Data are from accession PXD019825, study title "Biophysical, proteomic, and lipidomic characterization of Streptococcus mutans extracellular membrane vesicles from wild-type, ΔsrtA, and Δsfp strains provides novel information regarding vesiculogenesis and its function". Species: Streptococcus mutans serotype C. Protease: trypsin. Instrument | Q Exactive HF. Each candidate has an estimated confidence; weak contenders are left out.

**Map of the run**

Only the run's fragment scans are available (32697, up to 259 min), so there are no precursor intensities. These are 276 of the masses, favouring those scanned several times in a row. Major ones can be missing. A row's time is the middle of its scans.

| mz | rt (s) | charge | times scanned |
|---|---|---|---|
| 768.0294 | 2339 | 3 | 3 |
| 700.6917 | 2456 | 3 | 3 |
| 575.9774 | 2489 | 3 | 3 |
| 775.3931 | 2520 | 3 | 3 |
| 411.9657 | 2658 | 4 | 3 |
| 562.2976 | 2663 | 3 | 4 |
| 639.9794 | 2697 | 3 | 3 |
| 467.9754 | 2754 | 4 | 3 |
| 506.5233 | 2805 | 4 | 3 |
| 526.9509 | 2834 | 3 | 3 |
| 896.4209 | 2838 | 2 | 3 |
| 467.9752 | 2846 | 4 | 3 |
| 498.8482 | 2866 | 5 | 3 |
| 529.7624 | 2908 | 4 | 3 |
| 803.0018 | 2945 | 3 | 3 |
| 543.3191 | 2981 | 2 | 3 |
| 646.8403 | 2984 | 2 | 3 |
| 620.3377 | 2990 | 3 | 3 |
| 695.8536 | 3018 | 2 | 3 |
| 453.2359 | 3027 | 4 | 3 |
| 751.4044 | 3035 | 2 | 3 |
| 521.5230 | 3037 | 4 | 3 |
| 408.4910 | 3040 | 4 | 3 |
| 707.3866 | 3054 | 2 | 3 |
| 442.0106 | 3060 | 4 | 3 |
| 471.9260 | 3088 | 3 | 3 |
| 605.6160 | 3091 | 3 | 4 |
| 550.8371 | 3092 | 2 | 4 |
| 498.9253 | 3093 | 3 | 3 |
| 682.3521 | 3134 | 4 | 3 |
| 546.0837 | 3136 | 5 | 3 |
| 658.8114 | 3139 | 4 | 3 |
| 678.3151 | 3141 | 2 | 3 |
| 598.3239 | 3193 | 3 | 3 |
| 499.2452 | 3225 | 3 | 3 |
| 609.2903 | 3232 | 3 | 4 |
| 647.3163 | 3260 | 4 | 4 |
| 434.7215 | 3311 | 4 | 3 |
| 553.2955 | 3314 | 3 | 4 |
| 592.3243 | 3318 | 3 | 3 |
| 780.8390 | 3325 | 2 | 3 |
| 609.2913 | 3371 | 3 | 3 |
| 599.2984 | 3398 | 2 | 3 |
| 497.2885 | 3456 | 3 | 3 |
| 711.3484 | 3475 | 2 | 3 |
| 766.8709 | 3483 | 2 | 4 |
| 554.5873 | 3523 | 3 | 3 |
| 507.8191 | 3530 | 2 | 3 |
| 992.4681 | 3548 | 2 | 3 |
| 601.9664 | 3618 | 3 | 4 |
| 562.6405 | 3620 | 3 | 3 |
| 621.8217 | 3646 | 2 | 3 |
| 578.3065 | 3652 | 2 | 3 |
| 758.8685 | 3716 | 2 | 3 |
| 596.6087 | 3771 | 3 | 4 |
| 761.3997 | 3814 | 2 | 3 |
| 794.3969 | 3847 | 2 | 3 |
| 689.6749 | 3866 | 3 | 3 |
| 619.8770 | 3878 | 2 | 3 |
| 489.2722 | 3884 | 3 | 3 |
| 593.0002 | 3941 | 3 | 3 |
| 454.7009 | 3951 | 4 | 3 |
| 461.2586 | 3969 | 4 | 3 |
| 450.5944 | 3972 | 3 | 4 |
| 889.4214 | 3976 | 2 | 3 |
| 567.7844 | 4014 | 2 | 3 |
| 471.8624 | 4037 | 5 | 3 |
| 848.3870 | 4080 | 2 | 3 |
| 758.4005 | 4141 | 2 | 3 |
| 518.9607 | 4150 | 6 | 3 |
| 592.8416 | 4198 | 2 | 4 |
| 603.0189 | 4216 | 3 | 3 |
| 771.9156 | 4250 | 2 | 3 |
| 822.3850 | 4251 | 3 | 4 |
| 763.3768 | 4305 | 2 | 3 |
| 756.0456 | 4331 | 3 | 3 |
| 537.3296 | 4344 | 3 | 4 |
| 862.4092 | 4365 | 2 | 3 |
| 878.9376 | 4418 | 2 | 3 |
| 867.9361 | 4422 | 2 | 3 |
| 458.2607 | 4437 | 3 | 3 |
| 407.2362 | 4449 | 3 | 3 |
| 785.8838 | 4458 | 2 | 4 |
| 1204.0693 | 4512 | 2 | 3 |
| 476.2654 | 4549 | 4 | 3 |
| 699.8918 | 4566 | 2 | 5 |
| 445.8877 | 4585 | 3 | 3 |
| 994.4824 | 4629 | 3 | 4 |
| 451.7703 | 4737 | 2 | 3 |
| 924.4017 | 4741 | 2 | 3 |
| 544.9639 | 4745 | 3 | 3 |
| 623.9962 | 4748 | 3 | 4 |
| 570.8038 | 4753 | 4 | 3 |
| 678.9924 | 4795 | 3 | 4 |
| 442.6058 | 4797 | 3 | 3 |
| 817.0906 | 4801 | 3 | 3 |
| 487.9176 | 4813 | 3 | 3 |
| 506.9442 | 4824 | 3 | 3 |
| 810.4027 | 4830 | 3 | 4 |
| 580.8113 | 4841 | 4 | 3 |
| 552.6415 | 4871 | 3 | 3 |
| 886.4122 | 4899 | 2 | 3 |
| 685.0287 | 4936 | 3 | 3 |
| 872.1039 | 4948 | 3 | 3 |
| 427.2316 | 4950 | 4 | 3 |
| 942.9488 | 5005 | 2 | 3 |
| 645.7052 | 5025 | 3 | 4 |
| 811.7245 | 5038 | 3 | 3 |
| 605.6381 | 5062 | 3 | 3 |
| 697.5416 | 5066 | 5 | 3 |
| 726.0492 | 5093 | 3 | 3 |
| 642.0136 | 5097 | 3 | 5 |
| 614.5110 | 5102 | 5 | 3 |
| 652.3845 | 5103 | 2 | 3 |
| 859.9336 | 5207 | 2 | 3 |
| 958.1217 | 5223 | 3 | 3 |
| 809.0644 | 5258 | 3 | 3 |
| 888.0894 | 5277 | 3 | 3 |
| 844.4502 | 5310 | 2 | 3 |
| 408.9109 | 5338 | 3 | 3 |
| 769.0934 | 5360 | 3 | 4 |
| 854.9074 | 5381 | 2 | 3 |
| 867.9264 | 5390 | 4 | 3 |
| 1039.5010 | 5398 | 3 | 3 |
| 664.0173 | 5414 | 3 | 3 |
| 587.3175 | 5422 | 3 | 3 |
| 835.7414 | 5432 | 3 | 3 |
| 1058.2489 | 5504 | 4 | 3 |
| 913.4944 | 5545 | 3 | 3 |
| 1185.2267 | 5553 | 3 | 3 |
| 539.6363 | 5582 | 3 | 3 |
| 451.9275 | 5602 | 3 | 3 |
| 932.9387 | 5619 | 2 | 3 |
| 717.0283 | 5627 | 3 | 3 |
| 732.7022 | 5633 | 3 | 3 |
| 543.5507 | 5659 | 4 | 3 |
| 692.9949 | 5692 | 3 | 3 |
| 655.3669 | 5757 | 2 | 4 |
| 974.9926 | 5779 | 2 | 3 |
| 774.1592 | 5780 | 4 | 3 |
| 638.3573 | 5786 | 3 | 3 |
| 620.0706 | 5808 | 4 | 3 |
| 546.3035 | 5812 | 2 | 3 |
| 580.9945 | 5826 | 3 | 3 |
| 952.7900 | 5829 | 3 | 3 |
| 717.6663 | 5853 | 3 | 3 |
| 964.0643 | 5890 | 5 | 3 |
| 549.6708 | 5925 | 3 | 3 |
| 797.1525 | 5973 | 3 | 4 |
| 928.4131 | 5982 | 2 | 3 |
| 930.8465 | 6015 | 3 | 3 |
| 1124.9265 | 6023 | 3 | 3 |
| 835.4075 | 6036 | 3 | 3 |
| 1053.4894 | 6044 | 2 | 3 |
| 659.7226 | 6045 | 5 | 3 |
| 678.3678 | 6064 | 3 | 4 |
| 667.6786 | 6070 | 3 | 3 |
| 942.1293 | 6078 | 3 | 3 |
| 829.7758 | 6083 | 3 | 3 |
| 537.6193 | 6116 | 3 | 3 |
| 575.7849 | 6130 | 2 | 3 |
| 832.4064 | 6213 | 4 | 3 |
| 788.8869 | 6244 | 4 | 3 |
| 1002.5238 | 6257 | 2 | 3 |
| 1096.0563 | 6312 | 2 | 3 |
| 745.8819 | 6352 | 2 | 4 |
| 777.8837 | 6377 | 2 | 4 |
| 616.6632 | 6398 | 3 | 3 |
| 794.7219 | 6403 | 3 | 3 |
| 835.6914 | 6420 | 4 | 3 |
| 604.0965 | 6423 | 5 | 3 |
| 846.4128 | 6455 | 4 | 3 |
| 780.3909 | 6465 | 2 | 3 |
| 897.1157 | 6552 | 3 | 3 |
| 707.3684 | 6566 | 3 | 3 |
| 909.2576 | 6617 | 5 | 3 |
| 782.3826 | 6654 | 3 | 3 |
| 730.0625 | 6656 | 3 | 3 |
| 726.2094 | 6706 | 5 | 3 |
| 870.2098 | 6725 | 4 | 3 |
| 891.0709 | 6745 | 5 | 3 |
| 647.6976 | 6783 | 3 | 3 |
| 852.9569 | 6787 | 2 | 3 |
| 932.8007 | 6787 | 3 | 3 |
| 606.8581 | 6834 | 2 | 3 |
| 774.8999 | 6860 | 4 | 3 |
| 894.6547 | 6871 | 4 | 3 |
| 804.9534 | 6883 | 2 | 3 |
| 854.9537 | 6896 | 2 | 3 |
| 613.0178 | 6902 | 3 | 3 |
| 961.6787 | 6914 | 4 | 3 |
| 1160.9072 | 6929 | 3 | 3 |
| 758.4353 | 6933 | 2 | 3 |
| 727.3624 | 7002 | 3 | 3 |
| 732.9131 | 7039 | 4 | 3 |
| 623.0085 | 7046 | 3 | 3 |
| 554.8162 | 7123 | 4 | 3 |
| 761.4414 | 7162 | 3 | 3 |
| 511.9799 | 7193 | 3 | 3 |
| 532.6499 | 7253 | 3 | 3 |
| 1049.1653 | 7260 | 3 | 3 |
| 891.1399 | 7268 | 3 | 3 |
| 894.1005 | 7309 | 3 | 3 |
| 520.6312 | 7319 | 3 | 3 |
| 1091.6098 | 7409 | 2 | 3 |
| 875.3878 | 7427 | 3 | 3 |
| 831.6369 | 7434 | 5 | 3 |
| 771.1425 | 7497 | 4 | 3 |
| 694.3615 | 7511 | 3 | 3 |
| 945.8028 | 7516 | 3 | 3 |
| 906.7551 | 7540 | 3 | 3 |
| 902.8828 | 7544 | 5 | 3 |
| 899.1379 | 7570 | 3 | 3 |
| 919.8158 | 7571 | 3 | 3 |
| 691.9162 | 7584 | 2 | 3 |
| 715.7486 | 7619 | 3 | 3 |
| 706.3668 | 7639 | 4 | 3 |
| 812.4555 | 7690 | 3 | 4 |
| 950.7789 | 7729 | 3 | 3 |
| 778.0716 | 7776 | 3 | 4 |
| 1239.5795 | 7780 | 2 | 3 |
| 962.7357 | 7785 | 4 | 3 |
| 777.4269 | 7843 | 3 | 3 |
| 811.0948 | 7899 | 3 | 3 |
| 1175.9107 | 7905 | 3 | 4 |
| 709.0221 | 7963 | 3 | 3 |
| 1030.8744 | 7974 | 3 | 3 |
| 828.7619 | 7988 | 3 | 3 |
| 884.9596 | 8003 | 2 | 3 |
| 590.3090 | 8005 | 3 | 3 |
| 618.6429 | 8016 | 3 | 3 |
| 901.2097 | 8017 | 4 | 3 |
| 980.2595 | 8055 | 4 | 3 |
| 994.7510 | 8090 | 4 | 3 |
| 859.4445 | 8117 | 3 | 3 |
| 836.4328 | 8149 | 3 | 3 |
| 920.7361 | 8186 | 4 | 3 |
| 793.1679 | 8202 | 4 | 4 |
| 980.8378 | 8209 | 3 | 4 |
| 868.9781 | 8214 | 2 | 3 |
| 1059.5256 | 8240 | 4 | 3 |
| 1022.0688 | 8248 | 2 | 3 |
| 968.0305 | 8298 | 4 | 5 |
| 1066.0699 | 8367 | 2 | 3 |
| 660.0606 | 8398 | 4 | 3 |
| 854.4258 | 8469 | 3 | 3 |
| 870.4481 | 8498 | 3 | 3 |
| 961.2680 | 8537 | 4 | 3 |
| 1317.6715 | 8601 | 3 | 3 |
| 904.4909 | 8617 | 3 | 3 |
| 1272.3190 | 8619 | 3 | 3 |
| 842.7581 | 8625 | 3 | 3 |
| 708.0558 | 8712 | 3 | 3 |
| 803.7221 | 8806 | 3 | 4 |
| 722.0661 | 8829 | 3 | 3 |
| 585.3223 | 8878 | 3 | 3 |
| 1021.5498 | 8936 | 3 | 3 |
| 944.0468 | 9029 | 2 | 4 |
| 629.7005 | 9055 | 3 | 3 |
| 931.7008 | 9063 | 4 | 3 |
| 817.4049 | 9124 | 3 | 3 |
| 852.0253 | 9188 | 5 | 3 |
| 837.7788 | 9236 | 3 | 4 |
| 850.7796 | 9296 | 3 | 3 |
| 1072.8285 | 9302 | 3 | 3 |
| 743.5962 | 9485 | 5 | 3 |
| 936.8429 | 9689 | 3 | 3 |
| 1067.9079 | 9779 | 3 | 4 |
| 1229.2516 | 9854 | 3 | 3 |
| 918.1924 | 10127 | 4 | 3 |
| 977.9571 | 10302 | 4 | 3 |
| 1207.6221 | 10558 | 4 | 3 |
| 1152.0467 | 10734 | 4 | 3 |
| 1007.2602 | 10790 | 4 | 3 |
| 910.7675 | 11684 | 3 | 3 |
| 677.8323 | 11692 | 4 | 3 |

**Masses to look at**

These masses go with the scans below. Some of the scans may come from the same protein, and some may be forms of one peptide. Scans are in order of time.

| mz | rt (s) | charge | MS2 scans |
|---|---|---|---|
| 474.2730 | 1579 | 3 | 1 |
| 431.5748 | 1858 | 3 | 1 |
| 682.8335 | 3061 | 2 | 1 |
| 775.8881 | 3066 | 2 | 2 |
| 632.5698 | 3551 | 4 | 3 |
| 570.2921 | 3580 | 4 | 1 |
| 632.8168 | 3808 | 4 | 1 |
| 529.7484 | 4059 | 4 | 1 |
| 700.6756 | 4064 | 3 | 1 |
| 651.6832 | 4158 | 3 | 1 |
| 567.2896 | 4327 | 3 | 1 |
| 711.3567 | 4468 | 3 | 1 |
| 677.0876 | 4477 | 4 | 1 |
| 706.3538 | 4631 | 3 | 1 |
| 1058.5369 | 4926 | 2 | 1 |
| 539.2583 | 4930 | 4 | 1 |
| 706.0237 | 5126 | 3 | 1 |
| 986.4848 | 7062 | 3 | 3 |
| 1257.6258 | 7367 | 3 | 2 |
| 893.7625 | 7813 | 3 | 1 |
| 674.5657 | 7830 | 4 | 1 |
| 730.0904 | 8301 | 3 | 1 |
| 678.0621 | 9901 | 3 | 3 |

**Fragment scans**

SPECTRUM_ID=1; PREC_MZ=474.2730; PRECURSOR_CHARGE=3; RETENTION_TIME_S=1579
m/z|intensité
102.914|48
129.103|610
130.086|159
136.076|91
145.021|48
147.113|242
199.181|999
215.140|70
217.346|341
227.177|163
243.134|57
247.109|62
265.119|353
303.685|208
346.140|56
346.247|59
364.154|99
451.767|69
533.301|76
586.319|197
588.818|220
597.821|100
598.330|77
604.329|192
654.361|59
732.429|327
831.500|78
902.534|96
Interpretation: LIEYAVKEEAKK (0.99)
From: Foldase protein PrsA (prsA, Q8CVC6)
Fragment assignments:
ion	m/z
a2	199.181
y1-H2O	129.103
y6	732.429
y1	147.113
y10-H2O²⁺	588.818
y5-H2O	586.319
y5	604.329
b2	227.177
y1-NH3	130.086
y10²⁺	597.821
internal-EYA	364.154
y8	902.534
imm Y	136.076
y7	831.500
y9²⁺	533.301
internal-IE-CO	215.140
y8²⁺	451.767
y3	346.247
y11²⁺	654.361
internal-IE	243.134
internal-EYA-H2O	346.140

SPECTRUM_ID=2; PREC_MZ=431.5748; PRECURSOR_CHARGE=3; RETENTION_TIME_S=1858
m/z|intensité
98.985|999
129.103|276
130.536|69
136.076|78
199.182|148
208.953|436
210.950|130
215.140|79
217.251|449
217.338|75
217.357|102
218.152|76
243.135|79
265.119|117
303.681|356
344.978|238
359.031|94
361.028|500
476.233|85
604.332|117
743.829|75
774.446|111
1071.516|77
Compared with scan 1, the neutral mass is about 128.09 Da lighter. Shifted by that mass: that scan's y3 to 218.152 (y2 here), y5 to 476.233 (y4 here), y6 to 604.332 (y5 here), y8 to 774.446 (y7 here).
Interpretation: LIEYAVKEEAK (0.90)
From: Foldase protein PrsA (prsA, Q8CVC6)
Fragment assignments:
ion	m/z
y1-H2O	129.103
a2	199.182
y5	604.332
y7	774.446
y4	476.233
imm Y	136.076
y2	218.152

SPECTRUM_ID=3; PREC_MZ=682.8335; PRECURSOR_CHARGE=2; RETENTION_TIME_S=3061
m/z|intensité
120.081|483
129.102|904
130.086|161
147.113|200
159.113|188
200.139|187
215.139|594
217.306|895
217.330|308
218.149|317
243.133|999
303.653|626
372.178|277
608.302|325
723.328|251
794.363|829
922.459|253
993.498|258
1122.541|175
Interpretation: LEEAKADGADFAK (0.99)
From: Foldase protein PrsA (prsA, Q8CVC6)
Fragment assignments:
ion	m/z
b2	243.133
y1-H2O	129.102
y8	794.363
a2	215.139
imm F	120.081
y6	608.302
y2	218.149
b3	372.178
y10	993.498
y9	922.459
y7	723.328
y1	147.113
y2-H2O	200.139
y11	1122.541
y1-NH3	130.086

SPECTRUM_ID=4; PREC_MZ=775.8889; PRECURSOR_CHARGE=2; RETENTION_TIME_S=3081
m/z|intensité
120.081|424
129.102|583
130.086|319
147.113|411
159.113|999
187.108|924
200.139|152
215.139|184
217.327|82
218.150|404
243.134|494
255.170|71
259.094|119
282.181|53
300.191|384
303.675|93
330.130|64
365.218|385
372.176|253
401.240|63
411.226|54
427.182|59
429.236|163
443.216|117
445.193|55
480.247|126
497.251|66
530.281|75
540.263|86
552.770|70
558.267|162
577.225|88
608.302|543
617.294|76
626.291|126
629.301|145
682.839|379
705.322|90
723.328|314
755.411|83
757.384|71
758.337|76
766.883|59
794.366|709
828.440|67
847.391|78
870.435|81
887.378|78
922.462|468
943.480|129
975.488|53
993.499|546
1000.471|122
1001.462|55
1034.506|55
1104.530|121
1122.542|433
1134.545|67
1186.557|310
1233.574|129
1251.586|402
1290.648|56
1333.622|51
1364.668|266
Compared with scan 3, the neutral mass is about 186.11 Da heavier. Shared peaks include that scan's y1, y2, y6, y7, y8, y9, y10 and y11. Moved by the same mass: scan 3's b2 to 429.236 (b4 here).
Interpretation: SVLEEAKADGADFAK (0.99)
From: Foldase protein PrsA (prsA, Q8CVC6)
Fragment assignments:
ion	m/z
a2	159.113
b2	187.108
y8	794.366
y1-H2O	129.102
y10	993.499
y6	608.302
internal-LE	243.134
y9	922.462
y11	1122.542
imm F	120.081
y1	147.113
y2	218.150
y12	1251.586
y3	365.218
b3	300.191
y13²⁺	682.839
y1-NH3	130.086
y7	723.328
b12	1186.557
y13	1364.668
internal-LEE	372.176
internal-LE-CO	215.139
b4	429.236
y2-H2O	200.139
y12-H2O	1233.574
b9	943.480
y4	480.247
y12²⁺	626.291
y11-H2O	1104.530
internal-EE	259.094
internal-LEEA	443.216
y7-H2O	705.322
b5-H2O	540.263
y12-H2O²⁺	617.294
y11-H2O²⁺	552.770
b8	828.440
y10²⁺	497.251
internal-EEA	330.130
a4	401.240
precursor-H2O²⁺	766.883
b4-H2O	411.226
y10-H2O	975.488
b3-H2O	282.181
b13	1333.622

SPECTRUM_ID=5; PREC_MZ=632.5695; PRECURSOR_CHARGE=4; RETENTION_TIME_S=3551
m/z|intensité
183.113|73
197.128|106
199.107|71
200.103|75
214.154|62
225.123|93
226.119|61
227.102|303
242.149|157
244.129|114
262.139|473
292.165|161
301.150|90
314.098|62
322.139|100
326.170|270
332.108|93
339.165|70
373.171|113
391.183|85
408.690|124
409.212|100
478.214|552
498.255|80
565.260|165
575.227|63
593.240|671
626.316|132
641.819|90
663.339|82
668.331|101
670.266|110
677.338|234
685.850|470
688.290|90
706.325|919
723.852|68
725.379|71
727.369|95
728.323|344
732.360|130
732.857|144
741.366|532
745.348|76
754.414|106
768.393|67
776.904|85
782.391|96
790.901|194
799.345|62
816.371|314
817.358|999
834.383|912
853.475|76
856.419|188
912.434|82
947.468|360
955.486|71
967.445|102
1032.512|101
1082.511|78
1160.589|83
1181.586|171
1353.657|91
Interpretation: SAYKDYKPEVTAQVIQLDSEDK (0.99)
From: Foldase protein PrsA (prsA, Q8CVC6)
Fragment assignments:
ion	m/z
y7-NH3	817.358
y6	706.325
y7	834.383
y5	593.240
y4	478.214
b13²⁺	741.366
y2	262.139
y8	947.468
b6	728.323
y7-H2O	816.371
internal-PE	227.102
internal-PEV	326.170
b12²⁺	677.338
b14²⁺	790.901
b7	856.419
b10	1181.586
b5	565.260
internal-YK	292.165
internal-IQ	242.149
b13-NH3²⁺	732.857
internal-PEVTAQ	626.316
b13-H2O²⁺	732.360
y7-H2O²⁺	408.690
y2-H2O	244.129
y3-H2O	373.171
b12-H2O²⁺	668.331
b3	322.139
b14-NH3²⁺	782.391
internal-DSE	332.108
b12	1353.657
b11²⁺	641.819
internal-TAQ	301.150
y3	391.183
internal-PEVTA	498.255
b9	1082.511
internal-AQ	200.103
internal-PE-CO	199.107
y5-H2O	575.227
internal-DSE-H2O	314.098
internal-IQ-CO	214.154

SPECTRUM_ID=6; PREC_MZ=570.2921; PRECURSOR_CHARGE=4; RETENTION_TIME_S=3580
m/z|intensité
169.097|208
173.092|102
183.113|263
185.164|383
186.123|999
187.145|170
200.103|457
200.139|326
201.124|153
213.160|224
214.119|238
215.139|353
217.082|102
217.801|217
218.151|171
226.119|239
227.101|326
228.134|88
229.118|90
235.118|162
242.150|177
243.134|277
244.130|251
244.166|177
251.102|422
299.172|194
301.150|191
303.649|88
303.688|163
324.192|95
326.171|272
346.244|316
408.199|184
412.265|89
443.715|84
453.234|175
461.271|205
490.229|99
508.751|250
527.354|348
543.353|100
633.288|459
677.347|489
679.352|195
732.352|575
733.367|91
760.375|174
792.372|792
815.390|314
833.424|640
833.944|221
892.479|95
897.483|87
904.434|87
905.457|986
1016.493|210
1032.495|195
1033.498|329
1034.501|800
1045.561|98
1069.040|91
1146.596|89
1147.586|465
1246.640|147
Interpretation: DYKPEVTAQVIQ[Deamidated]LDSEDKAK (0.95)
From: Foldase protein PrsA (prsA, Q8CVC6)
Fragment assignments:
ion	m/z
y8	905.457
y9	1034.501
y7	792.372
b6	732.352
y6	677.347
y10	1147.586
b5	633.288
internal-AQ	200.103
a2	251.102
internal-VI-CO	185.164
internal-IQ[Deamidated]-CO	215.139
internal-PE	227.101
y2-H2O	200.139
y3	346.244
b7-H2O	815.390
internal-IQ[Deamidated]	243.134
internal-PEV	326.171
internal-DK	244.130
y9-H2O²⁺	508.751
internal-VI	213.160
y9-H2O	1016.493
y4	461.271
y12-NH3²⁺	679.352
b9	1032.495
internal-AQV	299.172
internal-TAQ	301.150
b7-H2O²⁺	408.199
y8²⁺	453.234
y2	218.151
y2-NH3	201.124
y11	1246.640
internal-SE	217.082
internal-TA	173.092
internal-EV	229.118
internal-QV	228.134
b8	904.434
b8-H2O²⁺	443.715

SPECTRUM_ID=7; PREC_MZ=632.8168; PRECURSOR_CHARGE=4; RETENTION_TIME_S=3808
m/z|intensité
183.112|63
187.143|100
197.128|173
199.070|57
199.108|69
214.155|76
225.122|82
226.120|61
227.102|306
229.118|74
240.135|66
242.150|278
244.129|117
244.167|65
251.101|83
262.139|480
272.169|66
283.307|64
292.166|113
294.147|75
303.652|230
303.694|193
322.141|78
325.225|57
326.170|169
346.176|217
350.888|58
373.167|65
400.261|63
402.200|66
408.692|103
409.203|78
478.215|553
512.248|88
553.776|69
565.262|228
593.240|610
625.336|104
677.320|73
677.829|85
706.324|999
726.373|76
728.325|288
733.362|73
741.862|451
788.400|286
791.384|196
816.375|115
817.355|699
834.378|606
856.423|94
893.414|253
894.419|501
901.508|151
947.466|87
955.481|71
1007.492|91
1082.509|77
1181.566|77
Relative to scan 5, this peptide measures about 0.99 Da heavier. The peaks in common include scan 5's b9, b10, y2, y4, y5, y6, y7 and y8. Shifted by that mass, divided by the ion's charge: that scan's b13²⁺ to 741.862, b14²⁺ to 791.384.
Interpretation: SAYKDYKPEVTAQ[Deamidated]VIQLDSEDK (0.75)
From: Foldase protein PrsA (prsA, Q8CVC6), if the peptide is right
Fragment assignments:
ion	m/z
y6	706.324
y7-NH3	817.355
y5	593.240
y7	834.378
y4	478.215
y2	262.139
b13²⁺	741.862
internal-PE	227.102
b6	728.325
y14²⁺	788.400
internal-IQ	242.150
b5	565.262
b14²⁺	791.384
internal-PEV	326.170
y2-H2O	244.129
y7-H2O	816.375
internal-YK	292.166
y7-H2O²⁺	408.692
b7	856.423
y8	947.466
b3	322.141
b9	1082.509
b10	1181.566
internal-IQ-CO	214.155
a3	294.147
internal-EV	229.118
internal-PE-CO	199.108
y3-H2O	373.167

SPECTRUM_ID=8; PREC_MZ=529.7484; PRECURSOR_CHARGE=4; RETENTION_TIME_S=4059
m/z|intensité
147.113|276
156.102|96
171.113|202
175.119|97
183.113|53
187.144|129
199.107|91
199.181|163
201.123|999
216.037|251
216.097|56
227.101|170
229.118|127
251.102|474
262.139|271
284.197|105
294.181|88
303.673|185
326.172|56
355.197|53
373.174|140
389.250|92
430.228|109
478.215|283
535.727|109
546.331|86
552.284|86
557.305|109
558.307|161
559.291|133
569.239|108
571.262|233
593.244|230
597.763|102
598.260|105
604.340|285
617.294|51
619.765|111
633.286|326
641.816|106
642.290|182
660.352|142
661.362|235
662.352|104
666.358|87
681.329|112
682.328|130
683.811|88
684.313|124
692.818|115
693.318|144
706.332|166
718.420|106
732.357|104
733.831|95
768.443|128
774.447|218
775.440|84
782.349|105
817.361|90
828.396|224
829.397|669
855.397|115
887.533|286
Interpretation: no reliable match

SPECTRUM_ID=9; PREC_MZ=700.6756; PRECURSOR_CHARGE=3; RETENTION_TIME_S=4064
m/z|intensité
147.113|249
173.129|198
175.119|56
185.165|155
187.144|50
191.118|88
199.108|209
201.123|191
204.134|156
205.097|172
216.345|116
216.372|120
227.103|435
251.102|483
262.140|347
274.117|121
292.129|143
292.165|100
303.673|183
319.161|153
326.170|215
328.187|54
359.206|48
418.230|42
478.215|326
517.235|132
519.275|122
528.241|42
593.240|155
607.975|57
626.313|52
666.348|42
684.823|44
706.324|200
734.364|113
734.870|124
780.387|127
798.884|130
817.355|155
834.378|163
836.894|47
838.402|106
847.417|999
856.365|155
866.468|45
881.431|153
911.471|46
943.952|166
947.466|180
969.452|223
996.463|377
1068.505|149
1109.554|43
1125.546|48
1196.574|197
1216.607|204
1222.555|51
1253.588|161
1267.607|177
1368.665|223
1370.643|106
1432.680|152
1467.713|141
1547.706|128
Interpretation: no confident match

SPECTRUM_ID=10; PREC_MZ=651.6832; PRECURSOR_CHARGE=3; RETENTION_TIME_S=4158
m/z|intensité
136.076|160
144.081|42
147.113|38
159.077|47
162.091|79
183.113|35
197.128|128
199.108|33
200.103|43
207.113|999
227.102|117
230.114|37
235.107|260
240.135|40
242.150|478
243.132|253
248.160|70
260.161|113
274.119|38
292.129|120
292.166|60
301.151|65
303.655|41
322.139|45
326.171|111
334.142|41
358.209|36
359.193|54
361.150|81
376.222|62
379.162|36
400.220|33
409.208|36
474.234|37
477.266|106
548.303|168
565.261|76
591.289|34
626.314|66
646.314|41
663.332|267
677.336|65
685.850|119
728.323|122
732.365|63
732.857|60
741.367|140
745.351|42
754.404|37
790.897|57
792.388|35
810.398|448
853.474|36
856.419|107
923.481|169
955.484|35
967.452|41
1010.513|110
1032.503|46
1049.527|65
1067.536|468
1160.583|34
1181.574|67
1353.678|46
Relative to scan 5, this peptide measures about 574.22 Da lighter. Shared peaks include scan 5's b5, b6, b7, b10, b12, b12²⁺, b13²⁺ and b14²⁺. Shifted by that mass: that scan's y7 to 260.161 (y2 here).
Interpretation: SAYKDYKPEVTAQVIQL (0.99)
From: Foldase protein PrsA (prsA, Q8CVC6)
Fragment assignments:
ion	m/z
y2-H2O	242.150
y2-NH3	243.132
imm Y	136.076
b13²⁺	741.367
b6	728.323
y2	260.161
internal-PEV	326.171
b7	856.419
b5	565.261
b10	1181.574
internal-PEVTAQ	626.314
b12²⁺	677.336
internal-TAQ	301.151
b13-H2O²⁺	732.365
b13-NH3²⁺	732.857
b14²⁺	790.897
b2	159.077
b12	1353.678
b3	322.139
b10²⁺	591.289
internal-VTAQ	400.220

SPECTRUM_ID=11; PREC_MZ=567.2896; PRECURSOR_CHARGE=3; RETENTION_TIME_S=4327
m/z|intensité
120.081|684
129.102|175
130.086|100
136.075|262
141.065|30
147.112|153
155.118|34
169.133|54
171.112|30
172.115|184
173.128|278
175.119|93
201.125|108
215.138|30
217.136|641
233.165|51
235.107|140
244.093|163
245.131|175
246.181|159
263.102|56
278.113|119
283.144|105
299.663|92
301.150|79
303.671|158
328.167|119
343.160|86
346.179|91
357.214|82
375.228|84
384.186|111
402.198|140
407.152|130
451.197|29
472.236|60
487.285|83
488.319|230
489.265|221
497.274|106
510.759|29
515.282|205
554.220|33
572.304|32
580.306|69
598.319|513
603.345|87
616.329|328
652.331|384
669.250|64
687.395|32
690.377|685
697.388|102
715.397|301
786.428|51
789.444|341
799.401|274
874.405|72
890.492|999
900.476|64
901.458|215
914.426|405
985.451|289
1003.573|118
Interpretation: KGDTITVADFYNEVK (0.99)
From: Foldase protein PrsA (prsA, Q8CVC6)
Fragment assignments:
ion	m/z
imm F	120.081
b6-H2O	598.319
y7	914.426
y5	652.331
b6	616.329
b7	715.397
y8	985.451
internal-TV-CO	173.128
y6	799.401
imm Y	136.075
y4	489.265
b9	901.458
b5	515.282
y1-H2O	129.102
internal-NE	244.093
y2	246.181
y1	147.112
b4	402.198
internal-DF-CO	235.107
internal-YNE	407.152
internal-YN	278.113
b4-H2O	384.186
internal-TV	201.125
b5-H2O	497.274
b3-H2O	283.144
b7-H2O	697.388
y1-NH3	130.086
b6-H2O²⁺	299.663
internal-NEV	343.160
y3	375.228
a5	487.285
y3-H2O	357.214
b3	301.150
y4-NH3	472.236
internal-DF	263.102
b8	786.428
internal-FYNE	554.220
internal-VA	171.112
internal-TI	215.138

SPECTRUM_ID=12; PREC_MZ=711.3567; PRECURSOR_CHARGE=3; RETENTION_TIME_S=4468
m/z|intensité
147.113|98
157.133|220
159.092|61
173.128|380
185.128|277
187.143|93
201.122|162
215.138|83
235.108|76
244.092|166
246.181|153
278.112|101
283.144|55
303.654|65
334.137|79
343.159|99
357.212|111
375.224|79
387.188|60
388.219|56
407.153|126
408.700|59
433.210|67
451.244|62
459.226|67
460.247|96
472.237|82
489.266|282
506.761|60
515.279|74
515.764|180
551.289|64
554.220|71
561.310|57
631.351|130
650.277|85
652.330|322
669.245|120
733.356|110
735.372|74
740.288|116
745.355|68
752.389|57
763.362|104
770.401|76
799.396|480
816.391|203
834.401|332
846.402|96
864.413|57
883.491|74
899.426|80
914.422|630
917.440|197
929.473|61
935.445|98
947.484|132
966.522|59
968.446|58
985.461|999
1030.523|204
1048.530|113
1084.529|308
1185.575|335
Relative to scan 11, the neutral mass is about 432.20 Da heavier. The peaks in common include that scan's y1, y2, y3, y4, y5, y6, y7 and y8. Moved by the same mass: scan 11's b3 to 733.356 (b7 here), b4 to 834.401 (b8 here), b5 to 947.484 (b9 here), b6 to 1048.530 (b10 here).
Interpretation: IATM[Oxidation]KGDTITVADFYNEVK (0.99)
From: Foldase protein PrsA (prsA, Q8CVC6)
Fragment assignments:
ion	m/z
y8	985.461
y7	914.422
y6	799.396
internal-TV-CO	173.128
y10	1185.575
b8	834.401
y5	652.330
y9	1084.529
y4	489.266
b2	185.128
a2	157.133
b10-H2O	1030.523
b8-H2O	816.391
b10-H2O²⁺	515.764
internal-NE	244.092
internal-TV	201.122
y2	246.181
b9	947.484
internal-YNE	407.153
b10	1048.530
y3-H2O	357.212
b7	733.356
internal-YN	278.112
internal-NEV	343.159
y1	147.113
internal-TI-CO	187.143
internal-TI	215.138
y4-NH3	472.237
internal-ADF	334.137
y3	375.224
b8-CH4SO	770.401
b9-CH4SO	883.491
internal-FYNE	554.220
b4	433.210
b9-H2O	929.473
internal-GDTI	387.188
b8-H2O²⁺	408.700
b5	561.310

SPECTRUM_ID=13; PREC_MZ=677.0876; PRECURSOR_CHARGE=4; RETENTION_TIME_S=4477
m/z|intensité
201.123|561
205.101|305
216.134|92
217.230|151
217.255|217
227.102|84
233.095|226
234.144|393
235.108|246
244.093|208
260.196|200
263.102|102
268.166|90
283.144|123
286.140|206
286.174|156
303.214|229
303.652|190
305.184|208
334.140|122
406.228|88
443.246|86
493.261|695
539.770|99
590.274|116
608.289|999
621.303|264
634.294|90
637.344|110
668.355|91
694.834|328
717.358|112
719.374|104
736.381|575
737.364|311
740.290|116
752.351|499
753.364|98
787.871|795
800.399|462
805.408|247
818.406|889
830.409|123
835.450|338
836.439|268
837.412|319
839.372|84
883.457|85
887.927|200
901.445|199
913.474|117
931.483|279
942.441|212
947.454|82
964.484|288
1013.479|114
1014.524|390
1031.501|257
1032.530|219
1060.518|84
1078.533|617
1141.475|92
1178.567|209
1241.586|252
Interpretation: IATMKGDTITVADFYNEVKN[Deamidated]STASK (0.99)
From: Foldase protein PrsA (prsA, Q8CVC6)
Fragment assignments:
ion	m/z
y6	608.289
b8	818.406
y14²⁺	787.871
y5	493.261
y10	1078.533
y7	736.381
internal-TV	201.123
y13²⁺	752.351
b8-H2O	800.399
y2	234.144
b10-H2O	1014.524
y8	835.450
y12²⁺	694.834
y15²⁺	837.412
internal-TM-CO	205.101
y9	964.484
b9	931.483
y11²⁺	621.303
y11	1241.586
b15-H2O²⁺	805.408
internal-DF-CO	235.108
internal-TM	233.095
b10	1032.530
y3	305.184
internal-NE	244.093
internal-VAD	286.140
y16²⁺	887.927
b3	286.174
internal-ADF	334.140
b9-H2O	913.474
y6-H2O	590.274
b7	717.358
internal-DF	263.102
y10²⁺	539.770
y2-H2O	216.134
b3-H2O	268.166
y4	406.228
y10-H2O	1060.518
y9-NH3	947.454

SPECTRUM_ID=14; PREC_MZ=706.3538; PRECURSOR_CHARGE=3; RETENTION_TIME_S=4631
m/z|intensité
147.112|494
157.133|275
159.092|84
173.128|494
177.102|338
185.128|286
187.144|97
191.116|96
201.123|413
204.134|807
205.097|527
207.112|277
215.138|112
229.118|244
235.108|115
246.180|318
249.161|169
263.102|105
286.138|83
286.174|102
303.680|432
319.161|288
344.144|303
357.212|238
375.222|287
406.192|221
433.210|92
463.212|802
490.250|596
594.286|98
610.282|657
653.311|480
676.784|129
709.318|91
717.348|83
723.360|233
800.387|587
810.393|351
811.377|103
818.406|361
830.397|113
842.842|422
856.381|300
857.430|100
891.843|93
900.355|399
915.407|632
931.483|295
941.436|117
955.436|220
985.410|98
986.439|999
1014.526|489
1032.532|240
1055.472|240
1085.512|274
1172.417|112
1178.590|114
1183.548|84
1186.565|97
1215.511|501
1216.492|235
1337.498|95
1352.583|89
Compared with scan 13, the neutral mass is about 588.28 Da lighter. Recurring here: scan 13's b3, b7, b8, b9 and b10. Moved by the same mass: scan 13's y10 to 490.250 (y4 here), y11 to 653.311 (y5 here).
Interpretation: IATMKGDTITVADFYN[Deamidated]EVK (0.99)
From: Foldase protein PrsA (prsA, Q8CVC6)
Fragment assignments:
ion	m/z
y8	986.439
y7	915.407
y4	490.250
y6	800.387
y1	147.112
b10-H2O	1014.526
y5	653.311
b8	818.406
y2	246.180
internal-N[Deamidated]EV	344.144
b9	931.483
y3	375.222
b2	185.128
a2	157.133
y9	1085.512
b10	1032.532
y3-H2O	357.212
b3	286.174
y10	1186.565
internal-VAD	286.138
b7	717.348

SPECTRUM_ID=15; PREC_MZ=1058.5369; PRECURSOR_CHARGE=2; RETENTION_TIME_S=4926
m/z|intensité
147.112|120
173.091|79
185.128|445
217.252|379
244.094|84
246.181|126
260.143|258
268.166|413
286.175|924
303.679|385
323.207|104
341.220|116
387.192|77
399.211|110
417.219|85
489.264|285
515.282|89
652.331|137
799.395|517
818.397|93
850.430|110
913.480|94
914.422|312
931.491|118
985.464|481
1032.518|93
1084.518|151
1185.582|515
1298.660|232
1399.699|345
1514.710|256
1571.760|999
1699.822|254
Relative to scan 14, the neutral mass is about 0.98 Da lighter. Recurring here: scan 14's b2, b3, b8, b9, y1 and y2. Shifted by that mass: that scan's y4 to 489.264, y5 to 652.331, y6 to 799.395, y7 to 914.422, y8 to 985.464.
Interpretation: IATMKGDTITVADFYNEVK (0.99)
From: Foldase protein PrsA (prsA, Q8CVC6)
Fragment assignments:
ion	m/z
y14	1571.760
b3	286.175
y6	799.395
y10	1185.582
y8	985.464
b2	185.128
b3-H2O	268.166
y12	1399.699
y7	914.422
y4	489.264
internal-MK	260.143
y13	1514.710
y15	1699.822
y11	1298.660
y9	1084.518
y5	652.331
y2	246.181
y1	147.112
b9	931.491
y15²⁺	850.430
b4-H2O	399.211
b9-H2O	913.480
b8	818.397
b4	417.219
internal-NE	244.094
internal-AT	173.091

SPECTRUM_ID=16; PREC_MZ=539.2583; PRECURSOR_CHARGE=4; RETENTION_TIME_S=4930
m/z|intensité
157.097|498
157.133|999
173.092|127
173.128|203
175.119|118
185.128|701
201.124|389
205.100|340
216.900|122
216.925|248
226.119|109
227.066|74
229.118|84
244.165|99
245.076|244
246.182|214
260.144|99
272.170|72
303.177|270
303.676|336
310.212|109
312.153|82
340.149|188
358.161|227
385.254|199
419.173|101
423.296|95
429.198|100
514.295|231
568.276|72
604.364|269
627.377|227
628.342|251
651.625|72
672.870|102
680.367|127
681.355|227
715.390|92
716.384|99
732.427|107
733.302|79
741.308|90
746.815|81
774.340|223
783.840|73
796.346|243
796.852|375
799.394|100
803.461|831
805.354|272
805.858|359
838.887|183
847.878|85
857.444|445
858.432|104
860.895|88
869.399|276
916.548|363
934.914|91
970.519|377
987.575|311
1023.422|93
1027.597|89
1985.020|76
Interpretation: IATMKGDTITVADFYNEVK and a calcium ion in place of two protons (+37.947 Da), position not fixed by the fragments (0.40)
From: Foldase protein PrsA (prsA, Q8CVC6), if the peptide is right
Fragment assignments:
ion	m/z
a2	157.133
b2	185.128
y14-NH3²⁺	796.852
y14²⁺ 13C	805.858
y15²⁺	869.399
y14²⁺	805.354
y14-H2O²⁺	796.346
y2	246.182
y6²⁺	419.173
y8	1023.422
y16²⁺	934.914
y15-NH3²⁺	860.895

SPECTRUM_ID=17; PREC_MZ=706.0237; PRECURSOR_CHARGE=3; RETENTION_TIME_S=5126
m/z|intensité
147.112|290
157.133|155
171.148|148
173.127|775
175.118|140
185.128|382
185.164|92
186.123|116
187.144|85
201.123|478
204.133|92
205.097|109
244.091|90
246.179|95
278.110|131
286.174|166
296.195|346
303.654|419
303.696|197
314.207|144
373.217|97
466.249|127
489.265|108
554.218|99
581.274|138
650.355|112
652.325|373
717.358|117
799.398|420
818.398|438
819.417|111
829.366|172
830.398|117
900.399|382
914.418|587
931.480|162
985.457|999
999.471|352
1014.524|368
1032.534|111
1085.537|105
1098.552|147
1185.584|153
Same neutral mass as scan 15, at another charge, but 3 min later. Recurring here: scan 15's y1, y2, y4, y5, y6, y7, y8 and y10.
Interpretation: IATMKGDTITVADFYNEVK (0.99)
From: Foldase protein PrsA (prsA, Q8CVC6)
Fragment assignments:
ion	m/z
y8	985.457
internal-TV-CO	173.127
y7	914.418
internal-TV	201.123
b8	818.398
y6	799.398
b2	185.128
y5	652.325
b10-H2O	1014.524
internal-ITV-H2O	296.195
y1	147.112
b3	286.174
b9	931.480
a2	157.133
y10	1185.584
internal-ITV	314.207
internal-YN	278.110
b9²⁺	466.249
b7	717.358
internal-KG	186.123
b10	1032.534
y4	489.265
internal-FYNE	554.218
y2	246.179
internal-NE	244.091

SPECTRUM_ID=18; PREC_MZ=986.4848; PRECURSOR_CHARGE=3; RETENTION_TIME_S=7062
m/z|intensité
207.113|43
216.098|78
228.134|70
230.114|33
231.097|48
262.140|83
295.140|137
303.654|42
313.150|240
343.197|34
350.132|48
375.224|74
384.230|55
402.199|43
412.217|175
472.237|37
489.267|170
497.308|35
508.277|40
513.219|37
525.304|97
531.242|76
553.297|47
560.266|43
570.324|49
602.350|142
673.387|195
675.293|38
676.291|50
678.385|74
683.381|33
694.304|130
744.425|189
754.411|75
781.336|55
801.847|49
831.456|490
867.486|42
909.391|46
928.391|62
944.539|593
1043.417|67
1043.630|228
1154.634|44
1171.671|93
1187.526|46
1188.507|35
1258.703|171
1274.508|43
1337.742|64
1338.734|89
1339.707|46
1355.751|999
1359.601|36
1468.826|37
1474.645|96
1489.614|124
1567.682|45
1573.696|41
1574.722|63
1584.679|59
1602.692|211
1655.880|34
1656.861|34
Interpretation: GDKTEYSFDSGSTNLPSQVLSAALNLDK (0.99)
From: Foldase protein PrsA (prsA, Q8CVC6)
Fragment assignments:
ion	m/z
y13	1355.751
y9	944.539
y8	831.456
internal-PSQ	313.150
b15	1602.692
y6	673.387
y7	744.425
internal-NLPS	412.217
y12	1258.703
y4	489.267
y5	602.350
internal-PSQ-H2O	295.140
b6	694.304
b14	1489.614
internal-PSQVL	525.304
y11	1171.671
y13-NH3	1338.734
y2	262.140
internal-TN	216.098
b5	531.242
y13²⁺	678.385
y3	375.224
internal-NL	228.134
y13-H2O	1337.742
b15-H2O	1584.679
b7	781.336
b6-H2O	676.291
b15²⁺	801.847
internal-TE	231.097
internal-SFD	350.132
y11-NH3	1154.634
b4	402.199
b12	1274.508
y14	1468.826
y4-NH3	472.237
b9-H2O²⁺	513.219
internal-LSAA	343.197
internal-SAA	230.114

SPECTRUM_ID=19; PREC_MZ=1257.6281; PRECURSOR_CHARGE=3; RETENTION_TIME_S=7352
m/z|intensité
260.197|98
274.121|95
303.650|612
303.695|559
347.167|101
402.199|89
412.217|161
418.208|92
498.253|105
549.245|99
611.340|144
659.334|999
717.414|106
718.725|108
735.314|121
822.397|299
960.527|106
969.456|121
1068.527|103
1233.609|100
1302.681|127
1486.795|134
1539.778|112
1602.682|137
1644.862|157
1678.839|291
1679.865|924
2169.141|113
Compared with scan 18, this peptide measures about 813.43 Da heavier. Shared peaks include scan 18's b4 and b15. Moved by the same mass: scan 18's y4 to 1302.681 (y12 here), y6 to 1486.795 (y14 here), y8 to 1644.862 (y16 here), y13 to 2169.141 (y21 here).
Interpretation: GDKTEYSFDSGSTNLPSQVLSAALNLDKDGVSDVIK (0.60)
From: Foldase protein PrsA (prsA, Q8CVC6), if the peptide is right
Fragment assignments:
ion	m/z
y16	1644.862
b15	1602.682
y14	1486.795
y12	1302.681
y21	2169.141
y7	717.414
y9	960.527
y2	260.197
b4	402.199

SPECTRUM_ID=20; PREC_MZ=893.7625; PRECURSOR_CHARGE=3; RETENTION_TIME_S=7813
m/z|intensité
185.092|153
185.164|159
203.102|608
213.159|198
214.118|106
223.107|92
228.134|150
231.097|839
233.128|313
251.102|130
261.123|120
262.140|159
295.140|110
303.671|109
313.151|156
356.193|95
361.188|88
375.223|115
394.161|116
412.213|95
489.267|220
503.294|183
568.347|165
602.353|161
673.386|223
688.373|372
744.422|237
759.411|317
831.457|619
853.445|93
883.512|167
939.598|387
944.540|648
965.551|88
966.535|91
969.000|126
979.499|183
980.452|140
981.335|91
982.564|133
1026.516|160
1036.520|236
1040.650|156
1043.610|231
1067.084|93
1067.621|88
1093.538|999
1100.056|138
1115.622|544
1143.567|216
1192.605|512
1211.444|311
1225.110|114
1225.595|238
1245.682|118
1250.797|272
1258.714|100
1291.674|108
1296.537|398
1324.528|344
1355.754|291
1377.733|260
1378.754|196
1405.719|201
Interpretation: unknown

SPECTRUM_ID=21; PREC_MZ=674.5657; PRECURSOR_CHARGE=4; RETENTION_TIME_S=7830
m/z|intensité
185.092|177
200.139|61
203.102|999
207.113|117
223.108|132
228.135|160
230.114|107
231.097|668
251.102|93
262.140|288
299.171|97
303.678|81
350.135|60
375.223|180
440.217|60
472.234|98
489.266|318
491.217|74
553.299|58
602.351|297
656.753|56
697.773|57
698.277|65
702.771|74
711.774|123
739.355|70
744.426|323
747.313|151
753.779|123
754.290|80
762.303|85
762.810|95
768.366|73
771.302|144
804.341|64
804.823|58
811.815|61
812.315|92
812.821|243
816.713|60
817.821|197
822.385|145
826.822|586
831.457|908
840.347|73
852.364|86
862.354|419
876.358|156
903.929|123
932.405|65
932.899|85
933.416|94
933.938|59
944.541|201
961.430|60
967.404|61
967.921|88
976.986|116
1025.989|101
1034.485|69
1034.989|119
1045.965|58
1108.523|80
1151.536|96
Interpretation: TEYSFDSGSTNLPSQVLSAALNLDK plus a calcium ion in place of two protons (+37.947 Da), site not determined (0.40)
From: Foldase protein PrsA (prsA, Q8CVC6), if the peptide is right
Fragment assignments:
ion	m/z
a2	203.102
y8	831.457
b2	231.097
y7	744.426
y4	489.266
y5	602.351
y2	262.140
y9	944.541
y3	375.223
internal-PS	185.092
internal-NL	228.135
internal-YS-CO	223.108
internal-SAA	230.114
y20-NH3²⁺	1025.989
internal-ALN	299.171
y22²⁺	1151.536
internal-YS	251.102
internal-NL-CO	200.139

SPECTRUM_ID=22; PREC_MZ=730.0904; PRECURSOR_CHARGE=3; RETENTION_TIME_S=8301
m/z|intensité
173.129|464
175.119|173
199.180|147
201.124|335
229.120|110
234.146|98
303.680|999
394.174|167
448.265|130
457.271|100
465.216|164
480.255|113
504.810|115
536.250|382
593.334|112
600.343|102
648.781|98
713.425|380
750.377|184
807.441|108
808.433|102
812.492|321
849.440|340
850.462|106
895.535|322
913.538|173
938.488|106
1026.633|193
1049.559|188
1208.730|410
Interpretation: RTIATGLVTLLSIVTLAAC[Carbamidomethyl]SK (0.90)
From: Foldase protein PrsA (prsA, Q8CVC6)
Fragment assignments:
ion	m/z
internal-VT-CO	173.129
b12-H2O	1208.730
y5	536.250
b7	713.425
y8	849.440
internal-VT	201.124
b9-H2O	895.535
b8	812.492
b10	1026.633
y10	1049.559
y7	750.377
b9	913.538
y3	394.174
y4	465.216
b9-H2O²⁺	448.265
b10-H2O²⁺	504.810
b6	600.343
b9²⁺	457.271
y2	234.146

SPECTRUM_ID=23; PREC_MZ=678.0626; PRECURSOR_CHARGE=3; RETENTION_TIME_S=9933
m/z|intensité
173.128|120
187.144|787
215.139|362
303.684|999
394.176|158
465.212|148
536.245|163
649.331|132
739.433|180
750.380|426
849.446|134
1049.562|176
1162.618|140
Compared with scan 22, the neutral mass is about 156.08 Da lighter. Recurring here: scan 22's y3, y4, y5, y7, y8 and y10.
Interpretation: TIATGLVTLLSIVTLAAC[Carbamidomethyl]SK (0.90)
From: Foldase protein PrsA (prsA, Q8CVC6)
Fragment assignments:
ion	m/z
a2	187.144
y7	750.380
b2	215.139
b8-H2O	739.433
y10	1049.562
y5	536.245
y3	394.176
y4	465.212
y8	849.446
y6	649.331

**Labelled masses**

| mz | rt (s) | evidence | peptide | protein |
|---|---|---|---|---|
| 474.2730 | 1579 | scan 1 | LIEYAVKEEAKK | prsA |
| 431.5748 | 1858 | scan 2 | LIEYAVKEEAK | prsA |
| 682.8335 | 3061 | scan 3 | LEEAKADGADFAK | prsA |
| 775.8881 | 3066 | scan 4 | SVLEEAKADGADFAK | prsA |
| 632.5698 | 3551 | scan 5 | SAYKDYKPEVTAQVIQLDSEDK | prsA |
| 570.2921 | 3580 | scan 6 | DYKPEVTAQVIQ[Deamidated]LDSEDKAK | prsA |
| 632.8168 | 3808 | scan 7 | SAYKDYKPEVTAQ[Deamidated]VIQLDSEDK (uncertain) | prsA, if the peptide is right |
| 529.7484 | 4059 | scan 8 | no label | - |
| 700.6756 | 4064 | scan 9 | no label | - |
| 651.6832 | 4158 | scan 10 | SAYKDYKPEVTAQVIQL | prsA |
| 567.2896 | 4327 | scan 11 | KGDTITVADFYNEVK | prsA |
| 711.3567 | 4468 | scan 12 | IATM[Oxidation]KGDTITVADFYNEVK | prsA |
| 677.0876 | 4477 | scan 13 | IATMKGDTITVADFYNEVKN[Deamidated]STASK | prsA |
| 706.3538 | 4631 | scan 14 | IATMKGDTITVADFYN[Deamidated]EVK | prsA |
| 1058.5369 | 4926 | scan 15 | IATMKGDTITVADFYNEVK | prsA |
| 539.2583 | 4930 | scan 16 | IATMKGDTITVADFYNEVK, carrying a calcium ion in place of two protons (+37.947 Da) at an undetermined site (only a guess) | prsA, if the peptide is right |
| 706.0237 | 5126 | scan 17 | IATMKGDTITVADFYNEVK | prsA |
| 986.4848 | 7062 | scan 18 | GDKTEYSFDSGSTNLPSQVLSAALNLDK | prsA |
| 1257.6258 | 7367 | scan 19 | GDKTEYSFDSGSTNLPSQVLSAALNLDKDGVSDVIK (uncertain) | prsA, if the peptide is right |
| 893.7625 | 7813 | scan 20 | no label | - |
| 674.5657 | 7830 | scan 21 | TEYSFDSGSTNLPSQVLSAALNLDK and a calcium ion in place of two protons (+37.947 Da), position not fixed by the fragments (only a guess) | prsA, if the peptide is right |
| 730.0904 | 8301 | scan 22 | RTIATGLVTLLSIVTLAAC[Carbamidomethyl]SK | prsA |
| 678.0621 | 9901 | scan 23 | TIATGLVTLLSIVTLAAC[Carbamidomethyl]SK | prsA |

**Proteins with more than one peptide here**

- Scans 1, 2, 3, 4, 5, 6, 10, 11, 12, 13, 14, 15, 17, 18, 22 and 23: 13 peptides of Foldase protein PrsA (prsA, Q8CVC6). These scans cover residues 4-24, 31-55, 118-129, 138-176 and 184-211 of its 333 residues. Scans 7, 16, 19 and 21 may belong here too.